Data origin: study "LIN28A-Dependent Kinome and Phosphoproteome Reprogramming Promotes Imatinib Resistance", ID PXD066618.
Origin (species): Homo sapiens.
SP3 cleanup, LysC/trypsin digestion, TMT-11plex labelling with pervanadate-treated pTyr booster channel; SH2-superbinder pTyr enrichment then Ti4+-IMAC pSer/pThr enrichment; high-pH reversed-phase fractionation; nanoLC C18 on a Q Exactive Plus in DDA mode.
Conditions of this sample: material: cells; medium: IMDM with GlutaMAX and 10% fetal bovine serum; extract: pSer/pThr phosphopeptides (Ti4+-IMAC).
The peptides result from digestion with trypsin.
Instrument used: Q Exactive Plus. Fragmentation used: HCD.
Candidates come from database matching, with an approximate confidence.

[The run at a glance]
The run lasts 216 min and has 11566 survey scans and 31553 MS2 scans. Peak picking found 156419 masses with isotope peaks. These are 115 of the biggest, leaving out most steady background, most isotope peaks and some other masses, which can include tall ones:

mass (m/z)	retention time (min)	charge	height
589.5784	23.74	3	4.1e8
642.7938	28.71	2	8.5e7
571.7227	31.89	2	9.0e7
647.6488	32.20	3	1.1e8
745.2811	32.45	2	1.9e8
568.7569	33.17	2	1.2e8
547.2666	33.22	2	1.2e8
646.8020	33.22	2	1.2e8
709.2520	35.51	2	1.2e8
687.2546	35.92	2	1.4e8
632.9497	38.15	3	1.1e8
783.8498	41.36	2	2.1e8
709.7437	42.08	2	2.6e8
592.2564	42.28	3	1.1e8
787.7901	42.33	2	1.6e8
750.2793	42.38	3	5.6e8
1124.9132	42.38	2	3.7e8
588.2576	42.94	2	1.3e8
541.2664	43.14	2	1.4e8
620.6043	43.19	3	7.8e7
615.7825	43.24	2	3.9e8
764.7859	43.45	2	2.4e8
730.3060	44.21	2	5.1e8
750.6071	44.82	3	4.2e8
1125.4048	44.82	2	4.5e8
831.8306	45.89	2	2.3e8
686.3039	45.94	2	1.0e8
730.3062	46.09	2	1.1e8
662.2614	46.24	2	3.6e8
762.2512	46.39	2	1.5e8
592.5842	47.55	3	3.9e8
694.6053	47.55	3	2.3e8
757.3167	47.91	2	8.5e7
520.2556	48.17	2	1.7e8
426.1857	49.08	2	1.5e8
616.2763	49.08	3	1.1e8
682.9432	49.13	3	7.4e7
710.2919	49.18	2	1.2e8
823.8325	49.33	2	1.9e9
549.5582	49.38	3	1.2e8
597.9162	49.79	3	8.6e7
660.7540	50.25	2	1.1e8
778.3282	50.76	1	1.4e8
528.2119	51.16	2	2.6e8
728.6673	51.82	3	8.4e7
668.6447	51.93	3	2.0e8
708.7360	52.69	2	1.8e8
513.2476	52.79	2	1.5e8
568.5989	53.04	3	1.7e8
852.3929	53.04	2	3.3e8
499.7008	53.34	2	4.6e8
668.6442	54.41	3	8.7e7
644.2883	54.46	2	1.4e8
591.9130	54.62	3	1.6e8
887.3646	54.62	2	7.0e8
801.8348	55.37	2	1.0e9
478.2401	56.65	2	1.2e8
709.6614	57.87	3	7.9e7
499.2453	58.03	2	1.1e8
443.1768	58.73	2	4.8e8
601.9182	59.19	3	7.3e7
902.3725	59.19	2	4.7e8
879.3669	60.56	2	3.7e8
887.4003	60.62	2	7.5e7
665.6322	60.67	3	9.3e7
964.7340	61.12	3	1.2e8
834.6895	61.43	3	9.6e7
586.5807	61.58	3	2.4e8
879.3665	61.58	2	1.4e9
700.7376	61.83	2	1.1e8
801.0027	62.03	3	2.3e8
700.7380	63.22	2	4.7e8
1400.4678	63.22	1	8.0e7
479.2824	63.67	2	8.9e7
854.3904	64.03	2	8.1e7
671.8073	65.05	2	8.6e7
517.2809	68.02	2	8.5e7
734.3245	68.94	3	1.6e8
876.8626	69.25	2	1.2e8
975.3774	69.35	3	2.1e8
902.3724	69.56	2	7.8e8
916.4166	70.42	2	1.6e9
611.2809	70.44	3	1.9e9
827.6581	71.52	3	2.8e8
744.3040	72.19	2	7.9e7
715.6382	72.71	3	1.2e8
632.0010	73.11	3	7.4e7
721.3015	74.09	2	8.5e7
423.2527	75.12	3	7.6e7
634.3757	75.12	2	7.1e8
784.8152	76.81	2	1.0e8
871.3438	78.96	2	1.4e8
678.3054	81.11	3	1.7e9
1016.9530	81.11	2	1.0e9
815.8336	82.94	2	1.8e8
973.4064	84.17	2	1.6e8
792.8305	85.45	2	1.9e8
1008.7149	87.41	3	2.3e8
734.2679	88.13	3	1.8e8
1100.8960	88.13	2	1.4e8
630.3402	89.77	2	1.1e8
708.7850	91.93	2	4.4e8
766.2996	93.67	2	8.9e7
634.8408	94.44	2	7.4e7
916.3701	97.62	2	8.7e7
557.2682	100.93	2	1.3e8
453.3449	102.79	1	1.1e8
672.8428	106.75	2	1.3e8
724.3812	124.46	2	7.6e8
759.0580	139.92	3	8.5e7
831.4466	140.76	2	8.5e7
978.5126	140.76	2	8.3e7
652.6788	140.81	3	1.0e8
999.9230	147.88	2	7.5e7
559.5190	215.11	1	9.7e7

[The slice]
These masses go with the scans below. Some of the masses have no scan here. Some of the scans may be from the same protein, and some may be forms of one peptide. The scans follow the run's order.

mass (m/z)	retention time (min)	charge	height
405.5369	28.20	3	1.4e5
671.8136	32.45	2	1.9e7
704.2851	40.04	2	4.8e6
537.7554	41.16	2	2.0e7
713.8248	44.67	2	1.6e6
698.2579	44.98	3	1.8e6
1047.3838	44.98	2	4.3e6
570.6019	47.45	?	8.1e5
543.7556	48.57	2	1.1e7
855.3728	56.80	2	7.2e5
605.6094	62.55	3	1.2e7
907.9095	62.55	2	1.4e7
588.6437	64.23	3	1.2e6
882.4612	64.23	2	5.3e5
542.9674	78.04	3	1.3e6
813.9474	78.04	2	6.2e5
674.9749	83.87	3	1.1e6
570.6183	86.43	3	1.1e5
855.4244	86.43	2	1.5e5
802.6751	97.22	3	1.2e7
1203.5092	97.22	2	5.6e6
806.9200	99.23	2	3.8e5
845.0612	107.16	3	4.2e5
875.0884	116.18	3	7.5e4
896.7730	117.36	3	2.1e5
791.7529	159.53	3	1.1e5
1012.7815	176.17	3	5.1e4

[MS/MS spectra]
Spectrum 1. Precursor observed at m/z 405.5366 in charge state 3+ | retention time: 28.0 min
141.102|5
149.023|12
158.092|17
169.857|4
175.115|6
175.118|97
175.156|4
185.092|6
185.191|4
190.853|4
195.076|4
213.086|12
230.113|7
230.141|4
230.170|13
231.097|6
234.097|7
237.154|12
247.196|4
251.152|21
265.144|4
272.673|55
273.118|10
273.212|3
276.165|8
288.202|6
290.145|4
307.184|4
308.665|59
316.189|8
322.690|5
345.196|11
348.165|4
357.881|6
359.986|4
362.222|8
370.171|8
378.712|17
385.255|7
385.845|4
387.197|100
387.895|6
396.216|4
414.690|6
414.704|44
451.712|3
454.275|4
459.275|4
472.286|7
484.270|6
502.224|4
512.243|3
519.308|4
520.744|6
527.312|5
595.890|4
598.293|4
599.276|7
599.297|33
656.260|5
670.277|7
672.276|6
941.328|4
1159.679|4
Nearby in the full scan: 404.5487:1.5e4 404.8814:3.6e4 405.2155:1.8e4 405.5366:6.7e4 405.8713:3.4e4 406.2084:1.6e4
Peak annotations:
mz,ion
175.118,y1
290.145,y2
387.197,y3
502.224,y4
599.276,y5
345.196,b1
251.152,b2^2
308.665,b3^2
414.704,b5^2
520.744,b7^2
158.092,y1-NH3
273.118,y2-NH3
370.171,y3-NH3
484.270,b2-NH3
599.297,b3-NH3
185.092,DP-CO internal
213.086,DP internal
230.170,cleaved tag
Call: (+229.16)-DRDPDPDR
Conf.: confident, 99%
Protein: Alkyldihydroxyacetonephosphate synthase, peroxisomal (AGPS, O00116)

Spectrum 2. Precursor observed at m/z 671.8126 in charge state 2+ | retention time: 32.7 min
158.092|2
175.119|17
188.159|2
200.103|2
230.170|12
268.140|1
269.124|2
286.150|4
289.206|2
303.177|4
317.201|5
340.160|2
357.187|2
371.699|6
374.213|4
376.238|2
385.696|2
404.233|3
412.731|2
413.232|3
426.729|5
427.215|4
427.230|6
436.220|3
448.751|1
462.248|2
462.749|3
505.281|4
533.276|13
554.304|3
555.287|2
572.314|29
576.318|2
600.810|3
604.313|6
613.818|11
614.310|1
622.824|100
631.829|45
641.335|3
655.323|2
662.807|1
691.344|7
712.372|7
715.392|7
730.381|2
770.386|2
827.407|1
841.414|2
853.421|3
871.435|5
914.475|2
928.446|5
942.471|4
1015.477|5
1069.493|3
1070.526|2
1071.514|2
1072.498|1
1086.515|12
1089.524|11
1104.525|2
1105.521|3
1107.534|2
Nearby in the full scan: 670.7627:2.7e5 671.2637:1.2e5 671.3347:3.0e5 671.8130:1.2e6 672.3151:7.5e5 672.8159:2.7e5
Peak annotations:
mz,ion
175.119,y1
303.177,y2
374.213,y3
572.314,y5
317.201,b1
404.233,b2
533.276,b3
604.313,b4
158.092,y1-NH3
286.150,y2-NH3
357.187,y3-NH3
554.304,y5-H2O
555.287,y5-NH3
641.335,y6-H3PO4
712.372,y7-H3PO4
841.414,y8-H3PO4
928.446,y9-H3PO4
770.386,b6-H3PO4
871.435,b7-H3PO4
942.471,b8-H3PO4
1070.526,b9-H3PO4
289.206,a1
376.238,a2
505.281,a3
576.318,a4
622.824,p-H3PO4^2
662.807,p-H2O^2
200.103,AQ internal
230.170,cleaved tag
Call: (+229.16)-SSEAS(+79.97)PTAQR
Conf.: confident, 99%
Protein: BRCA1-associated protein (BRAP, Q7Z569)

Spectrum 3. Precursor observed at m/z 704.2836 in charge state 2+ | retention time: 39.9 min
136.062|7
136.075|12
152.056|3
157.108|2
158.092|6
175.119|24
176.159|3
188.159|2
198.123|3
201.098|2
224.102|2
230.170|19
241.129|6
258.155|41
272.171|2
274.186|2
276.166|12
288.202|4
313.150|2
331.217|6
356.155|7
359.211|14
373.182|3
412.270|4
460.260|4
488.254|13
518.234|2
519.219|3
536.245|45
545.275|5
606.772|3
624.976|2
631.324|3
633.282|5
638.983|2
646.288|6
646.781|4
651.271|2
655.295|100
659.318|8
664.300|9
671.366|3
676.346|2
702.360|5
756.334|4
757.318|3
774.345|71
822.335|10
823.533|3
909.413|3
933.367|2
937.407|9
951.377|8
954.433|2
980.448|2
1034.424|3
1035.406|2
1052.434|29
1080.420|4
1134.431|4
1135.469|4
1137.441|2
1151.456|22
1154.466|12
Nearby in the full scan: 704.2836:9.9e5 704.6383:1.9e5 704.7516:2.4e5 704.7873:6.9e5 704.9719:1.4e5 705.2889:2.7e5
Peak annotations:
mz,ion
175.119,y1
359.211,b1
488.254,b2
545.275,b3
659.318,b4
774.345,b5
937.407,b6
1052.434,b7
157.108,y1-H2O
158.092,y1-NH3
258.155,y2-H3PO4
373.182,y3-H3PO4
536.245,y4-H3PO4
651.271,y5-H3PO4
822.335,y7-H3PO4
951.377,y8-H3PO4
756.334,b5-H2O
757.318,b5-NH3
1034.424,b7-H2O
1035.406,b7-NH3
1135.469,b8-H3PO4
331.217,a1
460.260,a2
631.324,a4
909.413,a6
655.295,p-H3PO4^2
136.075,imm Y
230.170,cleaved tag
Call: (+229.16)-EEGNDYDT(+79.97)R
Conf.: confident, 99%
Protein: YTH domain-containing protein 1 (YTHDC1, Q96MU7)

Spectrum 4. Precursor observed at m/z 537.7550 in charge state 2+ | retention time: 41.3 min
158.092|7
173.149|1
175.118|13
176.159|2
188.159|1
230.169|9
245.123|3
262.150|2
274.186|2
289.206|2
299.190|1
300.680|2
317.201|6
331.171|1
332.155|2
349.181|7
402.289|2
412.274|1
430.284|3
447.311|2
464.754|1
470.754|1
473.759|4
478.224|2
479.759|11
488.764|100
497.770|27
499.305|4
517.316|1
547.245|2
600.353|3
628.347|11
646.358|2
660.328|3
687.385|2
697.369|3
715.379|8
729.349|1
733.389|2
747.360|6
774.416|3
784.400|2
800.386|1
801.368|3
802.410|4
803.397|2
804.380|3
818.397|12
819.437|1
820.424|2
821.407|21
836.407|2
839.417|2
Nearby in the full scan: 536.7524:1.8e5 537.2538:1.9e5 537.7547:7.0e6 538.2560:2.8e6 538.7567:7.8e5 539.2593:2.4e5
Peak annotations:
mz,ion
175.118,y1
262.150,y2
349.181,y3
478.224,y4
317.201,b1
430.284,b2
158.092,y1-NH3
245.123,y2-NH3
331.171,y3-H2O
332.155,y3-NH3
547.245,y5-H3PO4
660.328,y6-H3PO4
412.274,b2-H2O
499.305,b3-H3PO4
628.347,b4-H3PO4
715.379,b5-H3PO4
802.410,b6-H3PO4
289.206,a1
402.289,a2
488.764,p-H3PO4^2
230.169,cleaved tag
Call: (+229.16)-SIS(+79.97)ESSR
Conf.: leaning, 80%
Could also be: (+229.16)-SISES(+79.97)SR, doubtful, 15%
Positional isomers that this scan does not fully resolve.
Protein: Pinin (PNN, Q9H307) (or a close relative)

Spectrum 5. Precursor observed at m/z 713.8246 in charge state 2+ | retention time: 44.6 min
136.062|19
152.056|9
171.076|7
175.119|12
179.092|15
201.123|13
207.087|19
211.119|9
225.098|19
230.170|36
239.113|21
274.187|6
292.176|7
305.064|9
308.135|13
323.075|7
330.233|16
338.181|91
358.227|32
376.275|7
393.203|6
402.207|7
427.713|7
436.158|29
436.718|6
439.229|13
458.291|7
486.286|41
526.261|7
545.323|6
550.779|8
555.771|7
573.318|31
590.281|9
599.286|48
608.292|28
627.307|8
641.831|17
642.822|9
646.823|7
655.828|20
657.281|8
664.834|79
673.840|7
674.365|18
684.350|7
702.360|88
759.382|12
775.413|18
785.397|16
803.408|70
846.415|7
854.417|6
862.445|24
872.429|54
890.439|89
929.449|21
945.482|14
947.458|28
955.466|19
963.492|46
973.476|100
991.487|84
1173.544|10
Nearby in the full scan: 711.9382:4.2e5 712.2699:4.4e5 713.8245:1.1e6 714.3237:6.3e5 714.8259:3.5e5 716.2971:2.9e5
Peak annotations:
mz,ion
436.158,y3
358.227,b1
486.286,b2
573.318,b3
702.360,b4
803.408,b5
890.439,b6
991.487,b7
201.123,y2-H3PO4
338.181,y3-H3PO4
439.229,y4-H3PO4
526.261,y5-H3PO4
627.307,y6-H3PO4
684.350,b4-H2O
785.397,b5-H2O
872.429,b6-H2O
973.476,b7-H2O
555.771,b8-H2O^2
599.286,b9-H3PO4^2
330.233,a1
458.291,a2
545.323,a3
674.365,a4
775.413,a5
862.445,a6
963.492,a7
664.834,p-H3PO4^2
211.119,TH-CO internal
239.113,TH internal
305.064,HS(+79.97) internal
230.170,cleaved tag
Call: (+229.16)-QQSETSTHS(+79.97)I
Conf.: confident, 99%
Protein: Ras GTPase-activating protein 3 (RASA3, Q14644)

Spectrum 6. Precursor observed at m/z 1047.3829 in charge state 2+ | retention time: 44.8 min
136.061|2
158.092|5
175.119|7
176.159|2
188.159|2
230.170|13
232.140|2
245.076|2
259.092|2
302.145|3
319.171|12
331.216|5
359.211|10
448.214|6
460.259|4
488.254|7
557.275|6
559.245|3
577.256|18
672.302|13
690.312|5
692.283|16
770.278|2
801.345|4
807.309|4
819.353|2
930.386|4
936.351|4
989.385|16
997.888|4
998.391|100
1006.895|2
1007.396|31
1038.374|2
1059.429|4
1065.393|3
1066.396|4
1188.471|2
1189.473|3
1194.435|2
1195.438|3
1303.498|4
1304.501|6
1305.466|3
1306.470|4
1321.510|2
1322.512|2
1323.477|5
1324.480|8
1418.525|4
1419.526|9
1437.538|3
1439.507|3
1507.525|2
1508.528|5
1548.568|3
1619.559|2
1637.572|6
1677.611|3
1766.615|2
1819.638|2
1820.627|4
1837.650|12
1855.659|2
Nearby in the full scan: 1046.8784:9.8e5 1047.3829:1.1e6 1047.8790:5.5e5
Peak annotations:
mz,ion
175.119,y1
232.140,y2
319.171,y3
448.214,y4
577.256,y5
692.283,y6
807.309,y7
936.351,y8
1065.393,y9
1194.435,y10
1323.477,y11
359.211,b1
488.254,b2
770.278,b4
158.092,y1-NH3
302.145,y3-NH3
559.245,y5-H2O
1305.466,y11-H2O
1507.525,y13-H3PO4
557.275,b3-H3PO4
672.302,b4-H3PO4
801.345,b5-H3PO4
930.386,b6-H3PO4
1059.429,b7-H3PO4
1188.471,b8-H3PO4
1303.498,b9-H3PO4
1418.525,b10-H3PO4
331.216,a1
460.259,a2
997.888,p-H3PO4^2
1038.374,p-NH3^2
230.170,cleaved tag
998.391,p-H3PO4^2 13C
1066.396,y9 13C
1189.473,b8-H3PO4 13C
1195.438,y10 13C
1304.501,b9-H3PO4 13C
1306.470,y11-H2O 13C
1324.480,y11 13C
1419.526,b10-H3PO4 13C
1508.528,y13-H3PO4 13C
Call: (+229.16)-EES(+79.97)DEEEEDDEESGR as its M+1 isotope
Conf.: confident, 99%
Protein: RNA-binding protein 33 (RBM33, Q96EV2)

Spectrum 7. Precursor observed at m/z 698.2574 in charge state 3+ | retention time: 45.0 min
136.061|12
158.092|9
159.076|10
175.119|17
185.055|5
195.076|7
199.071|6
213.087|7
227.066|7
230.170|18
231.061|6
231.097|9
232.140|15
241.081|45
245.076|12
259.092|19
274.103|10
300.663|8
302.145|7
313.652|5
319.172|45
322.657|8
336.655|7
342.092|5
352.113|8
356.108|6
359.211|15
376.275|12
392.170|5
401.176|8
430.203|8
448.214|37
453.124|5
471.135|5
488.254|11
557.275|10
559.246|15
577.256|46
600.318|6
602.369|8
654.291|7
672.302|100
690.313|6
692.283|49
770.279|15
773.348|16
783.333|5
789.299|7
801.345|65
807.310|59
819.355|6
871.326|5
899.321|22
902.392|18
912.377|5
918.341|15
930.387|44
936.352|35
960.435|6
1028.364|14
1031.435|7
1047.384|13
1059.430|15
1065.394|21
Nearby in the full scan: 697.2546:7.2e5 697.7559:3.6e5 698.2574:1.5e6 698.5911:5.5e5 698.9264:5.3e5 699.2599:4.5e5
Peak annotations:
mz,ion
175.119,y1
232.140,y2
319.172,y3
448.214,y4
577.256,y5
692.283,y6
807.310,y7
936.352,y8
1065.394,y9
359.211,b1
488.254,b2
770.279,b4
899.321,b5
1028.364,b6
158.092,y1-NH3
302.145,y3-NH3
430.203,y4-H2O
559.246,y5-H2O
789.299,y7-H2O
918.341,y8-H2O
1047.384,y9-H2O
557.275,b3-H3PO4
672.302,b4-H3PO4
801.345,b5-H3PO4
930.387,b6-H3PO4
1059.430,b7-H3PO4
871.326,a5
227.066,DE-H2O internal
231.061,DD internal
231.097,EE-CO internal
241.081,EE-H2O internal
245.076,DE internal
259.092,EE internal
274.103,ESG internal
230.170,cleaved tag
Call: (+229.16)-EES(+79.97)DEEEEDDEESGR
Conf.: confident, 99%
Protein: RNA-binding protein 33 (RBM33, Q96EV2)

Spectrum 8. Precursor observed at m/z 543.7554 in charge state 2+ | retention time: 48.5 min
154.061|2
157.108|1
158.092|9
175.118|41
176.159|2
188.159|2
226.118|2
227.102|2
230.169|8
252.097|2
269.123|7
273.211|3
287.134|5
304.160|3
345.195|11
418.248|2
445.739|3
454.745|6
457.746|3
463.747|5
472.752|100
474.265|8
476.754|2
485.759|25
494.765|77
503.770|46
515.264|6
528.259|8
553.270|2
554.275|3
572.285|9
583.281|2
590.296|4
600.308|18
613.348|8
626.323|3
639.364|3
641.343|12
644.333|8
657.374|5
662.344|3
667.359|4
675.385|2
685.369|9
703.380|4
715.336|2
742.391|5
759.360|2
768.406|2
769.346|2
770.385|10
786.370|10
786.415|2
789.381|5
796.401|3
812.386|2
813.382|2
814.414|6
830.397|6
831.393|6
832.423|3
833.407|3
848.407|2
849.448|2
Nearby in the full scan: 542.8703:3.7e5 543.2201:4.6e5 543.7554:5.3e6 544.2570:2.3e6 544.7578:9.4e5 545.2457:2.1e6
Peak annotations:
mz,ion
175.118,y1
304.160,y2
474.265,y4
345.195,b1
157.108,y1-H2O
158.092,y1-NH3
287.134,y2-NH3
644.333,y6-H3PO4
515.264,b3-H3PO4
572.285,b4-H3PO4
685.369,b5-H3PO4
814.414,b6-H3PO4
418.248,a2
494.765,p-H3PO4^2
230.169,cleaved tag
Call: (+229.16)-DTS(+79.97)GLER
Conf.: leaning, 80%
Could also be: (+229.16)-DT(+79.97)SGLER, doubtful, 20%
Positional isomers that this scan does not fully resolve.
Protein: Pinin (PNN, Q9H307)

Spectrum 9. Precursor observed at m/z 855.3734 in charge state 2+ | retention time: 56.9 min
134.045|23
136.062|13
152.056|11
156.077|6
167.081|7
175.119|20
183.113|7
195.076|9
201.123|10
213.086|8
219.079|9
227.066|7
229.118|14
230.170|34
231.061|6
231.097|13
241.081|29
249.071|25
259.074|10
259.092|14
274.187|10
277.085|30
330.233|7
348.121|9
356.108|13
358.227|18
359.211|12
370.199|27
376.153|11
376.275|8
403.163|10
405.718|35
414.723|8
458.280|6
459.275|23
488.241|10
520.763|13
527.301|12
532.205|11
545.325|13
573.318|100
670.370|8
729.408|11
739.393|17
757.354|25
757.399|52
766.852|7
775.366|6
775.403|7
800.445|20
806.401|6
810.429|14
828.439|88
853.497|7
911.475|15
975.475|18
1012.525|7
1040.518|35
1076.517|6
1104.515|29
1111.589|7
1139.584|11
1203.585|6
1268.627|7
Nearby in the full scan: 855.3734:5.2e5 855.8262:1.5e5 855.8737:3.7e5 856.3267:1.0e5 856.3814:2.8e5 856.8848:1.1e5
Peak annotations:
mz,ion
134.045,y1
249.071,y2
358.227,b1
459.275,b2
573.318,b3
670.370,b4
757.399,b5
828.439,b6
975.475,b7
1104.515,b8
1203.585,b9
231.061,y2-H2O
739.393,b5-H2O
810.429,b6-H2O
911.475,b7-CH4SO
1040.518,b8-CH4SO
1139.584,b9-CH4SO
1268.627,b10-CH4SO
330.233,a1
545.325,a3
729.408,a5
800.445,a6
1076.517,a8
201.123,EV-CO internal
219.079,AM(+15.99) internal
229.118,EV internal
231.097,EE-CO internal
241.081,EE-H2O internal
259.074,M(+15.99)E-H2O internal
259.092,EE internal
277.085,M(+15.99)E internal
348.121,AM(+15.99)E internal
376.153,M(+15.99)EV internal
403.163,PSAM(+15.99) internal
532.205,PSAM(+15.99)E internal
230.170,cleaved tag
Call: (+229.16)-QTNPSAM(+15.99)EVEEDD
Conf.: confident, 99%
Protein: Transitional endoplasmic reticulum ATPase (VCP, P55072)

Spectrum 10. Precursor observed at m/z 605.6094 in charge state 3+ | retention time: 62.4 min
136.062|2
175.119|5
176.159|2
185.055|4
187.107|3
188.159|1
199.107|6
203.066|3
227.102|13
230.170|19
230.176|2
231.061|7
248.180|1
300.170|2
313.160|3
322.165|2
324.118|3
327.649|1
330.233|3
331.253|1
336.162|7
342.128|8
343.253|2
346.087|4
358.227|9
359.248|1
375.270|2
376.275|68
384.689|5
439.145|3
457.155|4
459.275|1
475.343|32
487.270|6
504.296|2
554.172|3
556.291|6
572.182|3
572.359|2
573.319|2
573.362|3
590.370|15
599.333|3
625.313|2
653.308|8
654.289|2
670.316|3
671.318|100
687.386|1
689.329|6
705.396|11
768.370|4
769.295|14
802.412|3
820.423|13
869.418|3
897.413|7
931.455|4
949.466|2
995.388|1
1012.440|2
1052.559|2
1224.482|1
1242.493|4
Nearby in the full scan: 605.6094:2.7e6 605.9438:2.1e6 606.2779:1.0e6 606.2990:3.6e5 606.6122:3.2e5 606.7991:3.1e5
Peak annotations:
mz,ion
376.275,y1
475.343,y2
590.370,y3
705.396,y4
820.423,y5
949.466,y6
358.227,b1
487.270,b2
769.295,b4
995.388,b6
359.248,y1-NH3
572.359,y3-H2O
687.386,y4-H2O
802.412,y5-H2O
931.455,y6-H2O
556.291,b3-H3PO4
671.318,b4-H3PO4
768.370,b5-H3PO4
897.413,b6-H3PO4
1012.440,b7-H3PO4
1242.493,b9-H3PO4
330.233,a1
459.275,a2
199.107,PE-CO internal
203.066,DD-CO internal
227.102,PE internal
231.061,DD internal
324.118,DPE-H2O internal
342.128,DPE internal
346.087,DDD internal
457.155,DPED internal
572.182,PEDDD internal
230.170,cleaved tag
Call: (+229.16)-QES(+79.97)DPEDDDVK(+229.16)
Conf.: confident, 99%
Protein: Pinin (PNN, Q9H307)

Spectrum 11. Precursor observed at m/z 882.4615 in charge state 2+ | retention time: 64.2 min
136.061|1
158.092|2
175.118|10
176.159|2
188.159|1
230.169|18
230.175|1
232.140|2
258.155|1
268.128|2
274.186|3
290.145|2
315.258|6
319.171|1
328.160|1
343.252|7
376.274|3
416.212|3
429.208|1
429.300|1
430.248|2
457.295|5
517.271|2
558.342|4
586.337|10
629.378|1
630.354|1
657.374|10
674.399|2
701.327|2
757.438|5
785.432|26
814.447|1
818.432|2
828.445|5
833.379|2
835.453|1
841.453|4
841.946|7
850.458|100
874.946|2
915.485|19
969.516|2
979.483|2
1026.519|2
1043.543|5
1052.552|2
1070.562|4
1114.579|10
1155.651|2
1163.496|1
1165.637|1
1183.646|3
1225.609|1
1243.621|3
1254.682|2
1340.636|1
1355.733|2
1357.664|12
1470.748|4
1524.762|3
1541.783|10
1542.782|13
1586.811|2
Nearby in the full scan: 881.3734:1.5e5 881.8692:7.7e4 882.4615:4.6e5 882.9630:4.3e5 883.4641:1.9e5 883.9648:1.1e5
Peak annotations:
mz,ion
175.118,y1
979.483,y9
343.252,b1
457.295,b2
586.337,b3
657.374,b4
785.432,b5
969.516,b7
1070.562,b8
1183.646,b9
1254.682,b10
1355.733,b11
158.092,y1-NH3
258.155,y2-CH4SO
517.271,y5-CH4SO
630.354,y6-CH4SO
818.432,y8-CH4SO
915.485,y9-CH4SO
1043.543,y10-CH4SO
1114.579,y11-CH4SO
1243.621,y12-CH4SO
1357.664,y13-CH4SO
1052.552,b8-H2O
1165.637,b9-H2O
315.258,a1
429.300,a2
558.342,a3
629.378,a4
757.438,a5
1155.651,a9
850.458,p-CH4SO^2
230.169,cleaved tag
Call: (+229.16)-LNEAQPSTIATSM(+15.99)R
Conf.: confident, 99%
Protein: Eukaryotic translation initiation factor 6 (EIF6, P56537)

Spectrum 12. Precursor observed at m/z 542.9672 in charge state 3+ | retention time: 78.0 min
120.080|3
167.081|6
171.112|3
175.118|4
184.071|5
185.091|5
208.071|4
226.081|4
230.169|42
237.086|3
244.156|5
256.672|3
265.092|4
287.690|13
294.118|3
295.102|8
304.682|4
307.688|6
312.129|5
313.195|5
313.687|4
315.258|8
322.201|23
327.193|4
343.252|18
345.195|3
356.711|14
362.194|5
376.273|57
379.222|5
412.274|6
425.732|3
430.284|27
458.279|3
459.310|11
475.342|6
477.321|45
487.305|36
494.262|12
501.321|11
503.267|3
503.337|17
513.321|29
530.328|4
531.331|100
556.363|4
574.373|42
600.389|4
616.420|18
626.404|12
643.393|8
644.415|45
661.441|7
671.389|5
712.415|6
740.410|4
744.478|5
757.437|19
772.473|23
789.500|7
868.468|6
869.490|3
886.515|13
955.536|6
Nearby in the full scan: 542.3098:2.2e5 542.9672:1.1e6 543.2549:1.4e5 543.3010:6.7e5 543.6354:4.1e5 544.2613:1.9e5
Peak annotations:
mz,ion
376.273,y1
477.321,y2
574.373,y3
287.690,y3^2
343.252,b1
430.284,b2
531.331,b3
644.415,b4
772.473,b5
886.515,b6
459.310,y2-H2O
556.363,y3-H2O
643.393,y4-H3PO4
322.201,y4-H3PO4^2
757.437,y5-H3PO4
379.222,y5-H3PO4^2
412.274,b2-H2O
513.321,b3-H2O
626.404,b4-H2O
869.490,b6-NH3
955.536,b7-H3PO4
315.258,a1
503.337,a3
616.420,a4
744.478,a5
230.169,cleaved tag
Call: (+229.16)-LSTIQNS(+79.97)PTK(+229.16)
Conf.: confident, 99%
Protein: Protein SLX4IP (SLX4IP, Q5VYV7)

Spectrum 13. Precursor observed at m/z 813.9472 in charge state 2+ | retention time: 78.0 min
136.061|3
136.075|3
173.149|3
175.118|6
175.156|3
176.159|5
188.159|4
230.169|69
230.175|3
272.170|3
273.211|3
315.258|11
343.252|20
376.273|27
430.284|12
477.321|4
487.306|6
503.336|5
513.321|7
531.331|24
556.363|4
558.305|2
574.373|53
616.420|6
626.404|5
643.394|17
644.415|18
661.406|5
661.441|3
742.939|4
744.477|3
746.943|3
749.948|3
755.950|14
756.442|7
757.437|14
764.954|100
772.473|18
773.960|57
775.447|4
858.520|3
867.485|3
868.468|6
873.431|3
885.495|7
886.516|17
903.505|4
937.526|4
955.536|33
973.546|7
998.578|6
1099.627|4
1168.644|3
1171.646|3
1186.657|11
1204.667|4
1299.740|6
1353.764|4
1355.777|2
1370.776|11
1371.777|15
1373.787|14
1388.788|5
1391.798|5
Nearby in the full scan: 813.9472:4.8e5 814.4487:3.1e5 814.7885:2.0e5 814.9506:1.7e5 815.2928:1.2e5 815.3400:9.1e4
The same neutral mass as scan 12, at another charge and at about the same time. Recurring here: that scan's b2, b3, b4, b5, b6, y1, y2 and y3.
Peak annotations:
mz,ion
376.273,y1
477.321,y2
574.373,y3
343.252,b1
430.284,b2
531.331,b3
644.415,b4
772.473,b5
886.516,b6
556.363,y3-H2O
643.394,y4-H3PO4
757.437,y5-H3PO4
885.495,y6-H3PO4
998.578,y7-H3PO4
1099.627,y8-H3PO4
1186.657,y9-H3PO4
513.321,b3-H2O
626.404,b4-H2O
955.536,b7-H3PO4
315.258,a1
503.336,a3
616.420,a4
744.477,a5
858.520,a6
764.954,p-H3PO4^2
230.169,cleaved tag
Call: (+229.16)-LSTIQNS(+79.97)PTK(+229.16)
Conf.: confident, 99%
Protein: Protein SLX4IP (SLX4IP, Q5VYV7)

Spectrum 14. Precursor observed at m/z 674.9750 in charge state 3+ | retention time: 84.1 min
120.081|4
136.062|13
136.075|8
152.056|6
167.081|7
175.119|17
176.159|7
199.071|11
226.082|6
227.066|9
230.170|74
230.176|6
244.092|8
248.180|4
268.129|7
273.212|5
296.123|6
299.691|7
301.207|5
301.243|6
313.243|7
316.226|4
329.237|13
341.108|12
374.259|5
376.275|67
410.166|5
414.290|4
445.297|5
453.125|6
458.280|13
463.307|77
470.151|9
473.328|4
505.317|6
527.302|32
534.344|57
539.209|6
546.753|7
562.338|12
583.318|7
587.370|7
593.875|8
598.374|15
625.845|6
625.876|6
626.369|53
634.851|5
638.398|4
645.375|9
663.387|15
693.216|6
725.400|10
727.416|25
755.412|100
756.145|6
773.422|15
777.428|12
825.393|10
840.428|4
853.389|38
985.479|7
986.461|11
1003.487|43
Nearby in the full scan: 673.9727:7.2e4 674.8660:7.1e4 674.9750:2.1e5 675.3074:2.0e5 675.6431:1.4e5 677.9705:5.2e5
Peak annotations:
mz,ion
376.275,y1
463.307,y2
534.344,y3
663.387,y4
777.428,y5
329.237,b1
458.280,b2
853.389,b5
445.297,y2-H2O
645.375,y4-H2O
527.302,b3-H3PO4
626.369,b4-H3PO4
755.412,b5-H3PO4
301.243,a1
825.393,a5
226.082,EN-H2O internal
244.092,EN internal
230.170,cleaved tag
Call: (+229.16)-VES(+79.97)VEPS(+79.97)ENEASK(+229.16)
Conf.: confident, 99%
Protein: Pinin (PNN, Q9H307)

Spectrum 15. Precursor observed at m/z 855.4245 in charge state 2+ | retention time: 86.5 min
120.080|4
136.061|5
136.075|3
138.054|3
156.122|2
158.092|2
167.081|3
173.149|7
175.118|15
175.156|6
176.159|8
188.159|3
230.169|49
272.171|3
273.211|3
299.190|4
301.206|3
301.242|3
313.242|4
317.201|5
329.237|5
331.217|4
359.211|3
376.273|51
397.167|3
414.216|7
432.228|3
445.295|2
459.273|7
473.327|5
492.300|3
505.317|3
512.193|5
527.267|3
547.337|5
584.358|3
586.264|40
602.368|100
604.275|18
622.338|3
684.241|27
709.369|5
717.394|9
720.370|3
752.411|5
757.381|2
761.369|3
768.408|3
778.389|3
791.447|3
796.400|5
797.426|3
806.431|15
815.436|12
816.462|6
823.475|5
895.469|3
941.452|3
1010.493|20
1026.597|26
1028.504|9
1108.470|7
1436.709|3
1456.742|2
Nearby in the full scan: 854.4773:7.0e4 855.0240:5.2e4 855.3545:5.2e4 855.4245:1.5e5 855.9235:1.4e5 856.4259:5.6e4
Peak annotations:
mz,ion
376.273,y1
505.317,y2
602.368,y3
717.394,y4
816.462,y5
1026.597,y7
397.167,b1
512.193,b2
684.241,b4
1108.470,b8
584.358,y3-H2O
414.216,b2-H3PO4
586.264,b4-H3PO4
796.400,b6-H3PO4
895.469,b7-H3PO4
1010.493,b8-H3PO4
806.431,p-H3PO4^2
230.169,cleaved tag
Call: (+229.16)-S(+79.97)DGDPIVDPEK(+229.16)
Conf.: confident, 99%
Protein: SWI/SNF complex subunit SMARCC2 (SMARCC2, Q8TAQ2)

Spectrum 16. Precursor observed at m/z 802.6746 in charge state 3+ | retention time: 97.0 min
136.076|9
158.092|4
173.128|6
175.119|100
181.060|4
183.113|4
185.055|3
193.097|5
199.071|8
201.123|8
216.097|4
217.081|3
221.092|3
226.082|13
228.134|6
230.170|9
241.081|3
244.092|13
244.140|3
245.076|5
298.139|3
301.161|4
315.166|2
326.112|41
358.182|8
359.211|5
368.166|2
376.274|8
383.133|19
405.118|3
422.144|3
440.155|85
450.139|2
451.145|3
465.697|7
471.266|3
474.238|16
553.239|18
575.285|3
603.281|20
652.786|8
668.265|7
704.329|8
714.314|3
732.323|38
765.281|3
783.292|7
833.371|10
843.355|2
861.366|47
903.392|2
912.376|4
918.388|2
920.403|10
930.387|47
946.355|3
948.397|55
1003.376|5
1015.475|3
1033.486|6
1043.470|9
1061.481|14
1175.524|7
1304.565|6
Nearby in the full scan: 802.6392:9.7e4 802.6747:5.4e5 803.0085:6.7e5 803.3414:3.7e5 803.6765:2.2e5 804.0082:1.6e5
Peak annotations:
mz,ion
175.119,y1
326.112,y2
383.133,y3
440.155,y4
553.239,y5
668.265,y6
783.292,y7
946.355,y8
1003.376,y9
359.211,b1
474.238,b2
603.281,b3
732.323,b4
861.366,b5
948.397,b6
1061.481,b7
1175.524,b8
1304.565,b9
158.092,y1-NH3
422.144,y4-H2O
765.281,y7-H2O
714.314,b4-H2O
843.355,b5-H2O
930.387,b6-H2O
1043.470,b7-H2O
575.285,a3
704.329,a4
833.371,a5
920.403,a6
1033.486,a7
173.128,SL-CO internal
183.113,SL-H2O internal
193.097,GY-CO internal
199.071,ES-H2O internal
201.123,SL internal
216.097,NE-CO internal
217.081,ES internal
221.092,GY internal
226.082,NE-H2O internal
228.134,LN internal
244.092,NE internal
245.076,DE internal
315.166,SLN internal
451.145,GYDD internal
136.076,imm Y
230.170,cleaved tag
Call: (+229.16)-EDEEESLNEVGYDDIGGC(+47.98)R
Conf.: fairly confident, 90%
Protein: Transitional endoplasmic reticulum ATPase (VCP, P55072)

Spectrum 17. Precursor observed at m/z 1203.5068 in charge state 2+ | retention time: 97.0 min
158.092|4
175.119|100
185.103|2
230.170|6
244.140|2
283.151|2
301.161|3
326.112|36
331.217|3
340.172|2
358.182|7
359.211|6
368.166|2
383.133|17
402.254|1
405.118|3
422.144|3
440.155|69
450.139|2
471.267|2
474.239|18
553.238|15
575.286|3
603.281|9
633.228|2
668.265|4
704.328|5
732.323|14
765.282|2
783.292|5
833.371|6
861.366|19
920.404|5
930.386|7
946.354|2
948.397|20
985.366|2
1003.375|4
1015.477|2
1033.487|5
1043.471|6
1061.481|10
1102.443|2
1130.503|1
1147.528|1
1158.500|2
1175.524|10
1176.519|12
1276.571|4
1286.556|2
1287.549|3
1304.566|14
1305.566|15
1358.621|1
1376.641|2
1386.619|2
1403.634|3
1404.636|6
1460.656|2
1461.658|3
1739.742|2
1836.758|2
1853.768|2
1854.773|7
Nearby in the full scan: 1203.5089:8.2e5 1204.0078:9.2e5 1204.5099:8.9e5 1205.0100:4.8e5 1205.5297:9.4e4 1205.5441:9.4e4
The same neutral mass as scan 16, in a different charge state and at about the same time. The peaks in common include that scan's y2, y3, y4, y5, y6, y7, y8 and y9.
Peak annotations:
mz,ion
175.119,y1
326.112,y2
383.133,y3
440.155,y4
553.238,y5
668.265,y6
783.292,y7
946.354,y8
1003.375,y9
1102.443,y10
359.211,b1
474.239,b2
603.281,b3
732.323,b4
861.366,b5
948.397,b6
1061.481,b7
1175.524,b8
1304.566,b9
1403.634,b10
1460.656,b11
1853.768,b14
158.092,y1-NH3
422.144,y4-H2O
765.282,y7-H2O
985.366,y9-H2O
930.386,b6-H2O
1043.471,b7-H2O
1158.500,b8-NH3
1286.556,b9-H2O
1287.549,b9-NH3
1386.619,b10-NH3
1836.758,b14-NH3
331.217,a1
575.286,a3
704.328,a4
833.371,a5
920.404,a6
1033.487,a7
1147.528,a8
1276.571,a9
230.170,cleaved tag
1176.519,b8 13C
1305.566,b9 13C
1404.636,b10 13C
1461.658,b11 13C
Call: (+229.16)-EDEEESLNEVGYDDIGGC(+47.98)R
Conf.: fairly confident, 90%
Protein: Transitional endoplasmic reticulum ATPase (VCP, P55072)

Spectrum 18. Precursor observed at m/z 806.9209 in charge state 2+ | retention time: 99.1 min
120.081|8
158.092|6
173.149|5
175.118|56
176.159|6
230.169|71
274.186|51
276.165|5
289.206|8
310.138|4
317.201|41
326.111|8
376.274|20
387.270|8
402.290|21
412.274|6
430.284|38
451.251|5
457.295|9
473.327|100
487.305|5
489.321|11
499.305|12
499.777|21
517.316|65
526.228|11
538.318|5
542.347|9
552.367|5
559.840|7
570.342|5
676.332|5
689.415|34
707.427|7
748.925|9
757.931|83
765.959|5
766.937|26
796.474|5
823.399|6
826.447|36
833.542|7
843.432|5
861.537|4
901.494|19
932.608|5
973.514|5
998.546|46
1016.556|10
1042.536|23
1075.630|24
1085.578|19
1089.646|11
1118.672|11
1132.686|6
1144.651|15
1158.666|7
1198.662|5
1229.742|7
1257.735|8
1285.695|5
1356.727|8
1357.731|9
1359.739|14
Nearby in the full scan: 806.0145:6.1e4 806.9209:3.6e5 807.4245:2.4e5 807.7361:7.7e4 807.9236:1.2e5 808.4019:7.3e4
Peak annotations: no assignments
Call: unknown

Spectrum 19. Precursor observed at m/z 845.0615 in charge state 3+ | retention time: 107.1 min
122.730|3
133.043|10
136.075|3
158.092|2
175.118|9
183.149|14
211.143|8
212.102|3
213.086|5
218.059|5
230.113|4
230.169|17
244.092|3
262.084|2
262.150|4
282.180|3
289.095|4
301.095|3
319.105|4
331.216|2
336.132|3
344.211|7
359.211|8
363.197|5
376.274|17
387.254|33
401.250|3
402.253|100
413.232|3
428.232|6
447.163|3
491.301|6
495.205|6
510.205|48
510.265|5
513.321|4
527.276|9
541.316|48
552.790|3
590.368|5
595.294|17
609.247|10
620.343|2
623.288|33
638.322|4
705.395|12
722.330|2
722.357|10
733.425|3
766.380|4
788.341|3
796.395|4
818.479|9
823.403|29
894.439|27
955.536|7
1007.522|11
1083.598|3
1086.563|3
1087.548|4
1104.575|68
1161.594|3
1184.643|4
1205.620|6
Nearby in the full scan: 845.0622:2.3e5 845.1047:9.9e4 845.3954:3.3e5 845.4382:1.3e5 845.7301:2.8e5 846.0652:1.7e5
Peak annotations:
mz,ion
175.118,y1
262.150,y2
363.197,y3
510.265,y4
638.322,y5
766.380,y6
823.403,y7
894.439,y8
1007.522,y9
1104.575,y10
552.790,y10^2
1205.620,y11
359.211,b1
510.205,b2
623.288,b3
722.357,b4
158.092,y1-NH3
1086.563,y10-H2O
1087.548,y10-NH3
331.216,a1
595.294,a3
183.149,PL-CO internal
211.143,PL internal
212.102,QT-H2O internal
218.059,GC(+57.02) internal
230.113,QT internal
262.084,C(+57.02)T internal
282.180,PLA internal
289.095,C(+57.02)Q internal
301.095,C(+57.02)TG-H2O internal
319.105,C(+57.02)TG internal
447.163,TGC(+57.02)Q internal
133.043,imm C(cam)
230.169,cleaved tag
Call: (+229.16)-EC(+47.98)LVC(+57.02)TGC(+57.02)QTPLAGQQFTSR
Conf.: fairly confident, 90%
Protein: Four and a half LIM domains protein 3 (FHL3, Q13643)

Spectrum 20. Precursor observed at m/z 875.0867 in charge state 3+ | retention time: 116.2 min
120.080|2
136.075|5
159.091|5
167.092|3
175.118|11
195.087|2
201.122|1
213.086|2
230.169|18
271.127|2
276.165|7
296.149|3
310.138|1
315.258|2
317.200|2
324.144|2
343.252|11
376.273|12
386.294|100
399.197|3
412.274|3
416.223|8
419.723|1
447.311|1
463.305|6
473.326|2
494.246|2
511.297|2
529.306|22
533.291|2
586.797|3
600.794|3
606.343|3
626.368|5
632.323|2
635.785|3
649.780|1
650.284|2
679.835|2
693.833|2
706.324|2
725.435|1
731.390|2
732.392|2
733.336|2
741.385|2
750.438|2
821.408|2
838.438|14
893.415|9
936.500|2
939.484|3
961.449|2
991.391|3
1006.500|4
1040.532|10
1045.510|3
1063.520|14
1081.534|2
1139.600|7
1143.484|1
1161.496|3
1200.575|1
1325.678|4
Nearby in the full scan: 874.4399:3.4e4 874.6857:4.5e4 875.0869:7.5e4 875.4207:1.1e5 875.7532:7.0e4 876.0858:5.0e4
Peak annotations:
mz,ion
175.118,y1
416.223,y4
529.306,y5
741.385,y7
838.438,y8
419.723,y8^2
939.484,y9
1040.532,y10
1139.600,y11
1325.678,y12
317.200,b1
991.391,b7
1161.496,b9
649.780,b10^2
399.197,y4-NH3
511.297,y5-H2O
821.408,y8-NH3
533.291,b3-H3PO4
1006.500,b8-H3PO4
1063.520,b9-H3PO4
1143.484,b9-H2O
1200.575,b10-H3PO4
600.794,b10-H3PO4^2
693.833,b11-H3PO4^2
310.138,PPD internal
494.246,LGHW internal
120.080,imm F
159.091,imm W
230.169,cleaved tag
650.284,b10^2 13C
Call: (+229.16)-SFS(+79.97)TGSDLGHWVTTPPDIPGSR
Conf.: tentative, 45%
Could also be: (+229.16)-SFSTGS(+79.97)DLGHWVTTPPDIPGSR, doubtful, 35%; (+229.16)-SFST(+79.97)GSDLGHWVTTPPDIPGSR, doubtful, 10%
Positional isomers that this scan does not fully resolve.
Protein: Mitochondrial outer membrane protein SLC25A46 (SLC25A46, Q96AG3)

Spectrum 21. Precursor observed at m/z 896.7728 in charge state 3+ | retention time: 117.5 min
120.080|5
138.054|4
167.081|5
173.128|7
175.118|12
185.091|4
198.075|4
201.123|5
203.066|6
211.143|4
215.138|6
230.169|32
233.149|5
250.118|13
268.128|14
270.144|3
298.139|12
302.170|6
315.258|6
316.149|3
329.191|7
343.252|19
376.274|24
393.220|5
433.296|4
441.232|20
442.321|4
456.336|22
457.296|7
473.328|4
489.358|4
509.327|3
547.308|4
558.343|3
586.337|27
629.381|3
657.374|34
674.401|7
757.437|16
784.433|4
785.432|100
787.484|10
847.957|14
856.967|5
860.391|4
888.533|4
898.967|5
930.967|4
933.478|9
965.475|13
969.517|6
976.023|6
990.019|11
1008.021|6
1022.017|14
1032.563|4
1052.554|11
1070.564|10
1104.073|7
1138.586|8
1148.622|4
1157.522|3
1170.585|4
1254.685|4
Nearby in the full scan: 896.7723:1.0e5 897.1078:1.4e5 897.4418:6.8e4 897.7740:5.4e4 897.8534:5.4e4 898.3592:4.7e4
Compared with scan 11, the neutral mass is about 924.39 Da heavier. The peaks in common include that scan's b1, b2, b3, b4, b5, b7, b8 and b10.
Peak annotations:
mz,ion
233.149,y2
860.391,y15^2
343.252,b1
457.296,b2
586.337,b3
657.374,b4
785.432,b5
969.517,b7
1070.564,b8
1254.685,b10
930.967,b15^2
215.138,y2-H2O
302.170,y3-H2O
1052.554,b8-H2O
965.475,b16-H3PO4^2
1022.017,b17-H3PO4^2
315.258,a1
558.343,a3
629.381,a4
757.437,a5
167.081,PS-H2O internal
173.128,SL-CO internal
185.091,PS internal
201.123,SL internal
203.066,DS internal
298.139,IDS-H2O internal
316.149,IDS internal
230.169,cleaved tag
Call: (+229.16)-LNEAQPSTIATSM(+15.99)RDS(+79.97)LIDSLT
Conf.: leaning, 70%
Could also be: (+229.16)-LNEAQPSTIATS(+79.97)M(+15.99)RDSLIDSLT, doubtful, 15%; (+229.16)-LNEAQPSTIAT(+79.97)SM(+15.99)RDSLIDSLT, doubtful, 5%
Positional isomers that this scan does not fully resolve.
Protein: Eukaryotic translation initiation factor 6 (EIF6, P56537)

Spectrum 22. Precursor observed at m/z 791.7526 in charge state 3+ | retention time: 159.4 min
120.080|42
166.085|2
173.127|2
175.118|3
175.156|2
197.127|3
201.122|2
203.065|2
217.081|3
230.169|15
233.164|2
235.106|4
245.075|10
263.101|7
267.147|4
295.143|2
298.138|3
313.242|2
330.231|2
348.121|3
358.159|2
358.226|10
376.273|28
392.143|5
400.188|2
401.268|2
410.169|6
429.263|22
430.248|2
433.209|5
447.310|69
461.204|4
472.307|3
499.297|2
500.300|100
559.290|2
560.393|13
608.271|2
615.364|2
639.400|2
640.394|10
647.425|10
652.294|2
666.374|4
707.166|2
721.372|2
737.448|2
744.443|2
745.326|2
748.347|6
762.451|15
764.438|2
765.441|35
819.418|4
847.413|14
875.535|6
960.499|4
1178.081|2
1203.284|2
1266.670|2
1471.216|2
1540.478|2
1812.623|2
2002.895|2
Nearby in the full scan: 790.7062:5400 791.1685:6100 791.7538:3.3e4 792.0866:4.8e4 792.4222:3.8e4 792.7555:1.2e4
Peak annotations:
mz,ion
376.273,y1
447.310,y2
560.393,y3
647.425,y4
762.451,y5
875.535,y6
1266.670,y9
358.226,b1
429.263,b2
500.300,b3
748.347,b5
847.413,b6
960.499,b7
744.443,y5-H2O
330.231,a1
401.268,a2
472.307,a3
819.418,a6
173.127,SI-CO internal
201.122,SI internal
203.065,DS internal
217.081,DE-CO internal
235.106,FD-CO internal
245.075,DE internal
263.101,FD internal
267.147,FF-CO internal
295.143,FF internal
348.121,PC(+47.98)V internal
358.159,DEL internal
392.143,FDE internal
410.169,FFD internal
461.204,PC(+47.98)VL internal
608.271,PC(+47.98)VLF internal
120.080,imm F
230.169,cleaved tag
Call: (+229.16)-QAAPC(+47.98)VLFFDELDSIAK(+229.16)
Conf.: fairly confident, 90%
Protein: Transitional endoplasmic reticulum ATPase (VCP, P55072)

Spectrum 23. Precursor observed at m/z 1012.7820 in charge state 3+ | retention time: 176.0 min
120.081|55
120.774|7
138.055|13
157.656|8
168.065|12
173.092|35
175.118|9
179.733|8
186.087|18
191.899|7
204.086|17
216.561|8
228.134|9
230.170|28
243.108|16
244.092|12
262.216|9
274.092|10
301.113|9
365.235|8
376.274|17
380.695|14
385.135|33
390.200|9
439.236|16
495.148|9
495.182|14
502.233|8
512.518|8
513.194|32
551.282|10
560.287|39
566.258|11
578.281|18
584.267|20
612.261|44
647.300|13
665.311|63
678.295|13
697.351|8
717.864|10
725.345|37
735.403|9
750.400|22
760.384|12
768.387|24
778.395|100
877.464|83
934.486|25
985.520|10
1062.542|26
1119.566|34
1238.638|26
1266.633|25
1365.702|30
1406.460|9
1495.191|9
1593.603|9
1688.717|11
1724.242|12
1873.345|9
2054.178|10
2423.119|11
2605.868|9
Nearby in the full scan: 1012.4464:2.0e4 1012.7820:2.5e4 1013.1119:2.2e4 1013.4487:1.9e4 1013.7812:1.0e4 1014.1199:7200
Peak annotations:
mz,ion
390.200,b1
578.281,b3
665.311,b4
778.395,b5
877.464,b6
934.486,b7
1062.542,b8
1119.566,b9
1266.633,b10
1365.702,b11
647.300,b4-H2O
760.384,b5-H2O
750.400,a5
1238.638,a10
243.108,GQG internal
301.113,GDQ internal
385.135,PDGD internal
513.194,PDGDQ internal
612.261,PDGDQV internal
120.081,imm F
230.170,cleaved tag
Call: (+229.16)-C(+57.02)STSLVGQGFVPDGDQVLC(+57.02)QGC(+57.02)S(+79.97)QAG
Conf.: fairly confident, 90%
Protein: Four and a half LIM domains protein 3 (FHL3, Q13643)

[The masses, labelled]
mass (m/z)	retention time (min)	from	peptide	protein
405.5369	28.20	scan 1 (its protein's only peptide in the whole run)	(+229.16)-DRDPDPDR	AGPS (rests on one peptide)
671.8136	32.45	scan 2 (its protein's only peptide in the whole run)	(+229.16)-SSEAS(+79.97)PTAQR	BRAP (rests on one peptide)
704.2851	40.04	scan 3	(+229.16)-EEGNDYDT(+79.97)R	YTHDC1
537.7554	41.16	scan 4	(+229.16)-SIS(+79.97)ESSR (site uncertain)	PNN (or a close relative)
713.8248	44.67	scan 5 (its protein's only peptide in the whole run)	(+229.16)-QQSETSTHS(+79.97)I	RASA3 (rests on one peptide)
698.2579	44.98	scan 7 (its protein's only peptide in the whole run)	(+229.16)-EES(+79.97)DEEEEDDEESGR	RBM33 (rests on one peptide)
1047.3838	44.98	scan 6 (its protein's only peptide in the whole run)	(+229.16)-EES(+79.97)DEEEEDDEESGR as its M+1 isotope	RBM33 (rests on one peptide)
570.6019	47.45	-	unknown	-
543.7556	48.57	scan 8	(+229.16)-DTS(+79.97)GLER (site uncertain)	PNN
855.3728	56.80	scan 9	(+229.16)-QTNPSAM(+15.99)EVEEDD	VCP
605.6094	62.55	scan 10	(+229.16)-QES(+79.97)DPEDDDVK(+229.16)	PNN
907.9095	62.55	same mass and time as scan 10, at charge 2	(+229.16)-QES(+79.97)DPEDDDVK(+229.16)	PNN
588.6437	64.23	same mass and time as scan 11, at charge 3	(+229.16)-LNEAQPSTIATSM(+15.99)R	EIF6
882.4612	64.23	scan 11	(+229.16)-LNEAQPSTIATSM(+15.99)R	EIF6
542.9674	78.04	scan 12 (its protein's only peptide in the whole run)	(+229.16)-LSTIQNS(+79.97)PTK(+229.16)	SLX4IP (rests on one peptide)
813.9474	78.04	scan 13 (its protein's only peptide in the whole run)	(+229.16)-LSTIQNS(+79.97)PTK(+229.16)	SLX4IP (rests on one peptide)
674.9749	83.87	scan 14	(+229.16)-VES(+79.97)VEPS(+79.97)ENEASK(+229.16)	PNN
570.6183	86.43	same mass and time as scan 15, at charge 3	(+229.16)-S(+79.97)DGDPIVDPEK(+229.16)	SMARCC2
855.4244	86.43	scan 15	(+229.16)-S(+79.97)DGDPIVDPEK(+229.16)	SMARCC2
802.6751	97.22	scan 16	(+229.16)-EDEEESLNEVGYDDIGGC(+47.98)R	VCP
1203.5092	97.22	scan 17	(+229.16)-EDEEESLNEVGYDDIGGC(+47.98)R	VCP
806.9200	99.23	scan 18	unknown	-
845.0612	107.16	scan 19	(+229.16)-EC(+47.98)LVC(+57.02)TGC(+57.02)QTPLAGQQFTSR	FHL3
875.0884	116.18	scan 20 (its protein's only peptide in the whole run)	(+229.16)-SFS(+79.97)TGSDLGHWVTTPPDIPGSR (site uncertain)	SLC25A46 (rests on one peptide)
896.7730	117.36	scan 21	(+229.16)-LNEAQPSTIATSM(+15.99)RDS(+79.97)LIDSLT (site uncertain)	EIF6
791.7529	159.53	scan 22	(+229.16)-QAAPC(+47.98)VLFFDELDSIAK(+229.16)	VCP
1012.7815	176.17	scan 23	(+229.16)-C(+57.02)STSLVGQGFVPDGDQVLC(+57.02)QGC(+57.02)S(+79.97)QAG	FHL3

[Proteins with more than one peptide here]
- Scans 4, 8, 10 and 14: 4 peptides of Pinin (PNN, Q9H307). These scans cover residues 98-108, 411-423, 656-662 and 690-696 of its 717 residues. 1 of the peptides could also come from a close relative.
- Scans 9, 16, 17 and 22: 3 peptides of Transitional endoplasmic reticulum ATPase (VCP, P55072). These scans cover residues 192-210, 568-584 and 714-726 of its 806 residues.
- Scans 11 and 21: 2 peptides of Eukaryotic translation initiation factor 6 (EIF6, P56537). These scans cover residues 224-245 of its 245 residues.
- Scans 19 and 23: 2 peptides of Four and a half LIM domains protein 3 (FHL3, Q13643). These scans cover residues 184-203 and 254-279 of its 280 residues.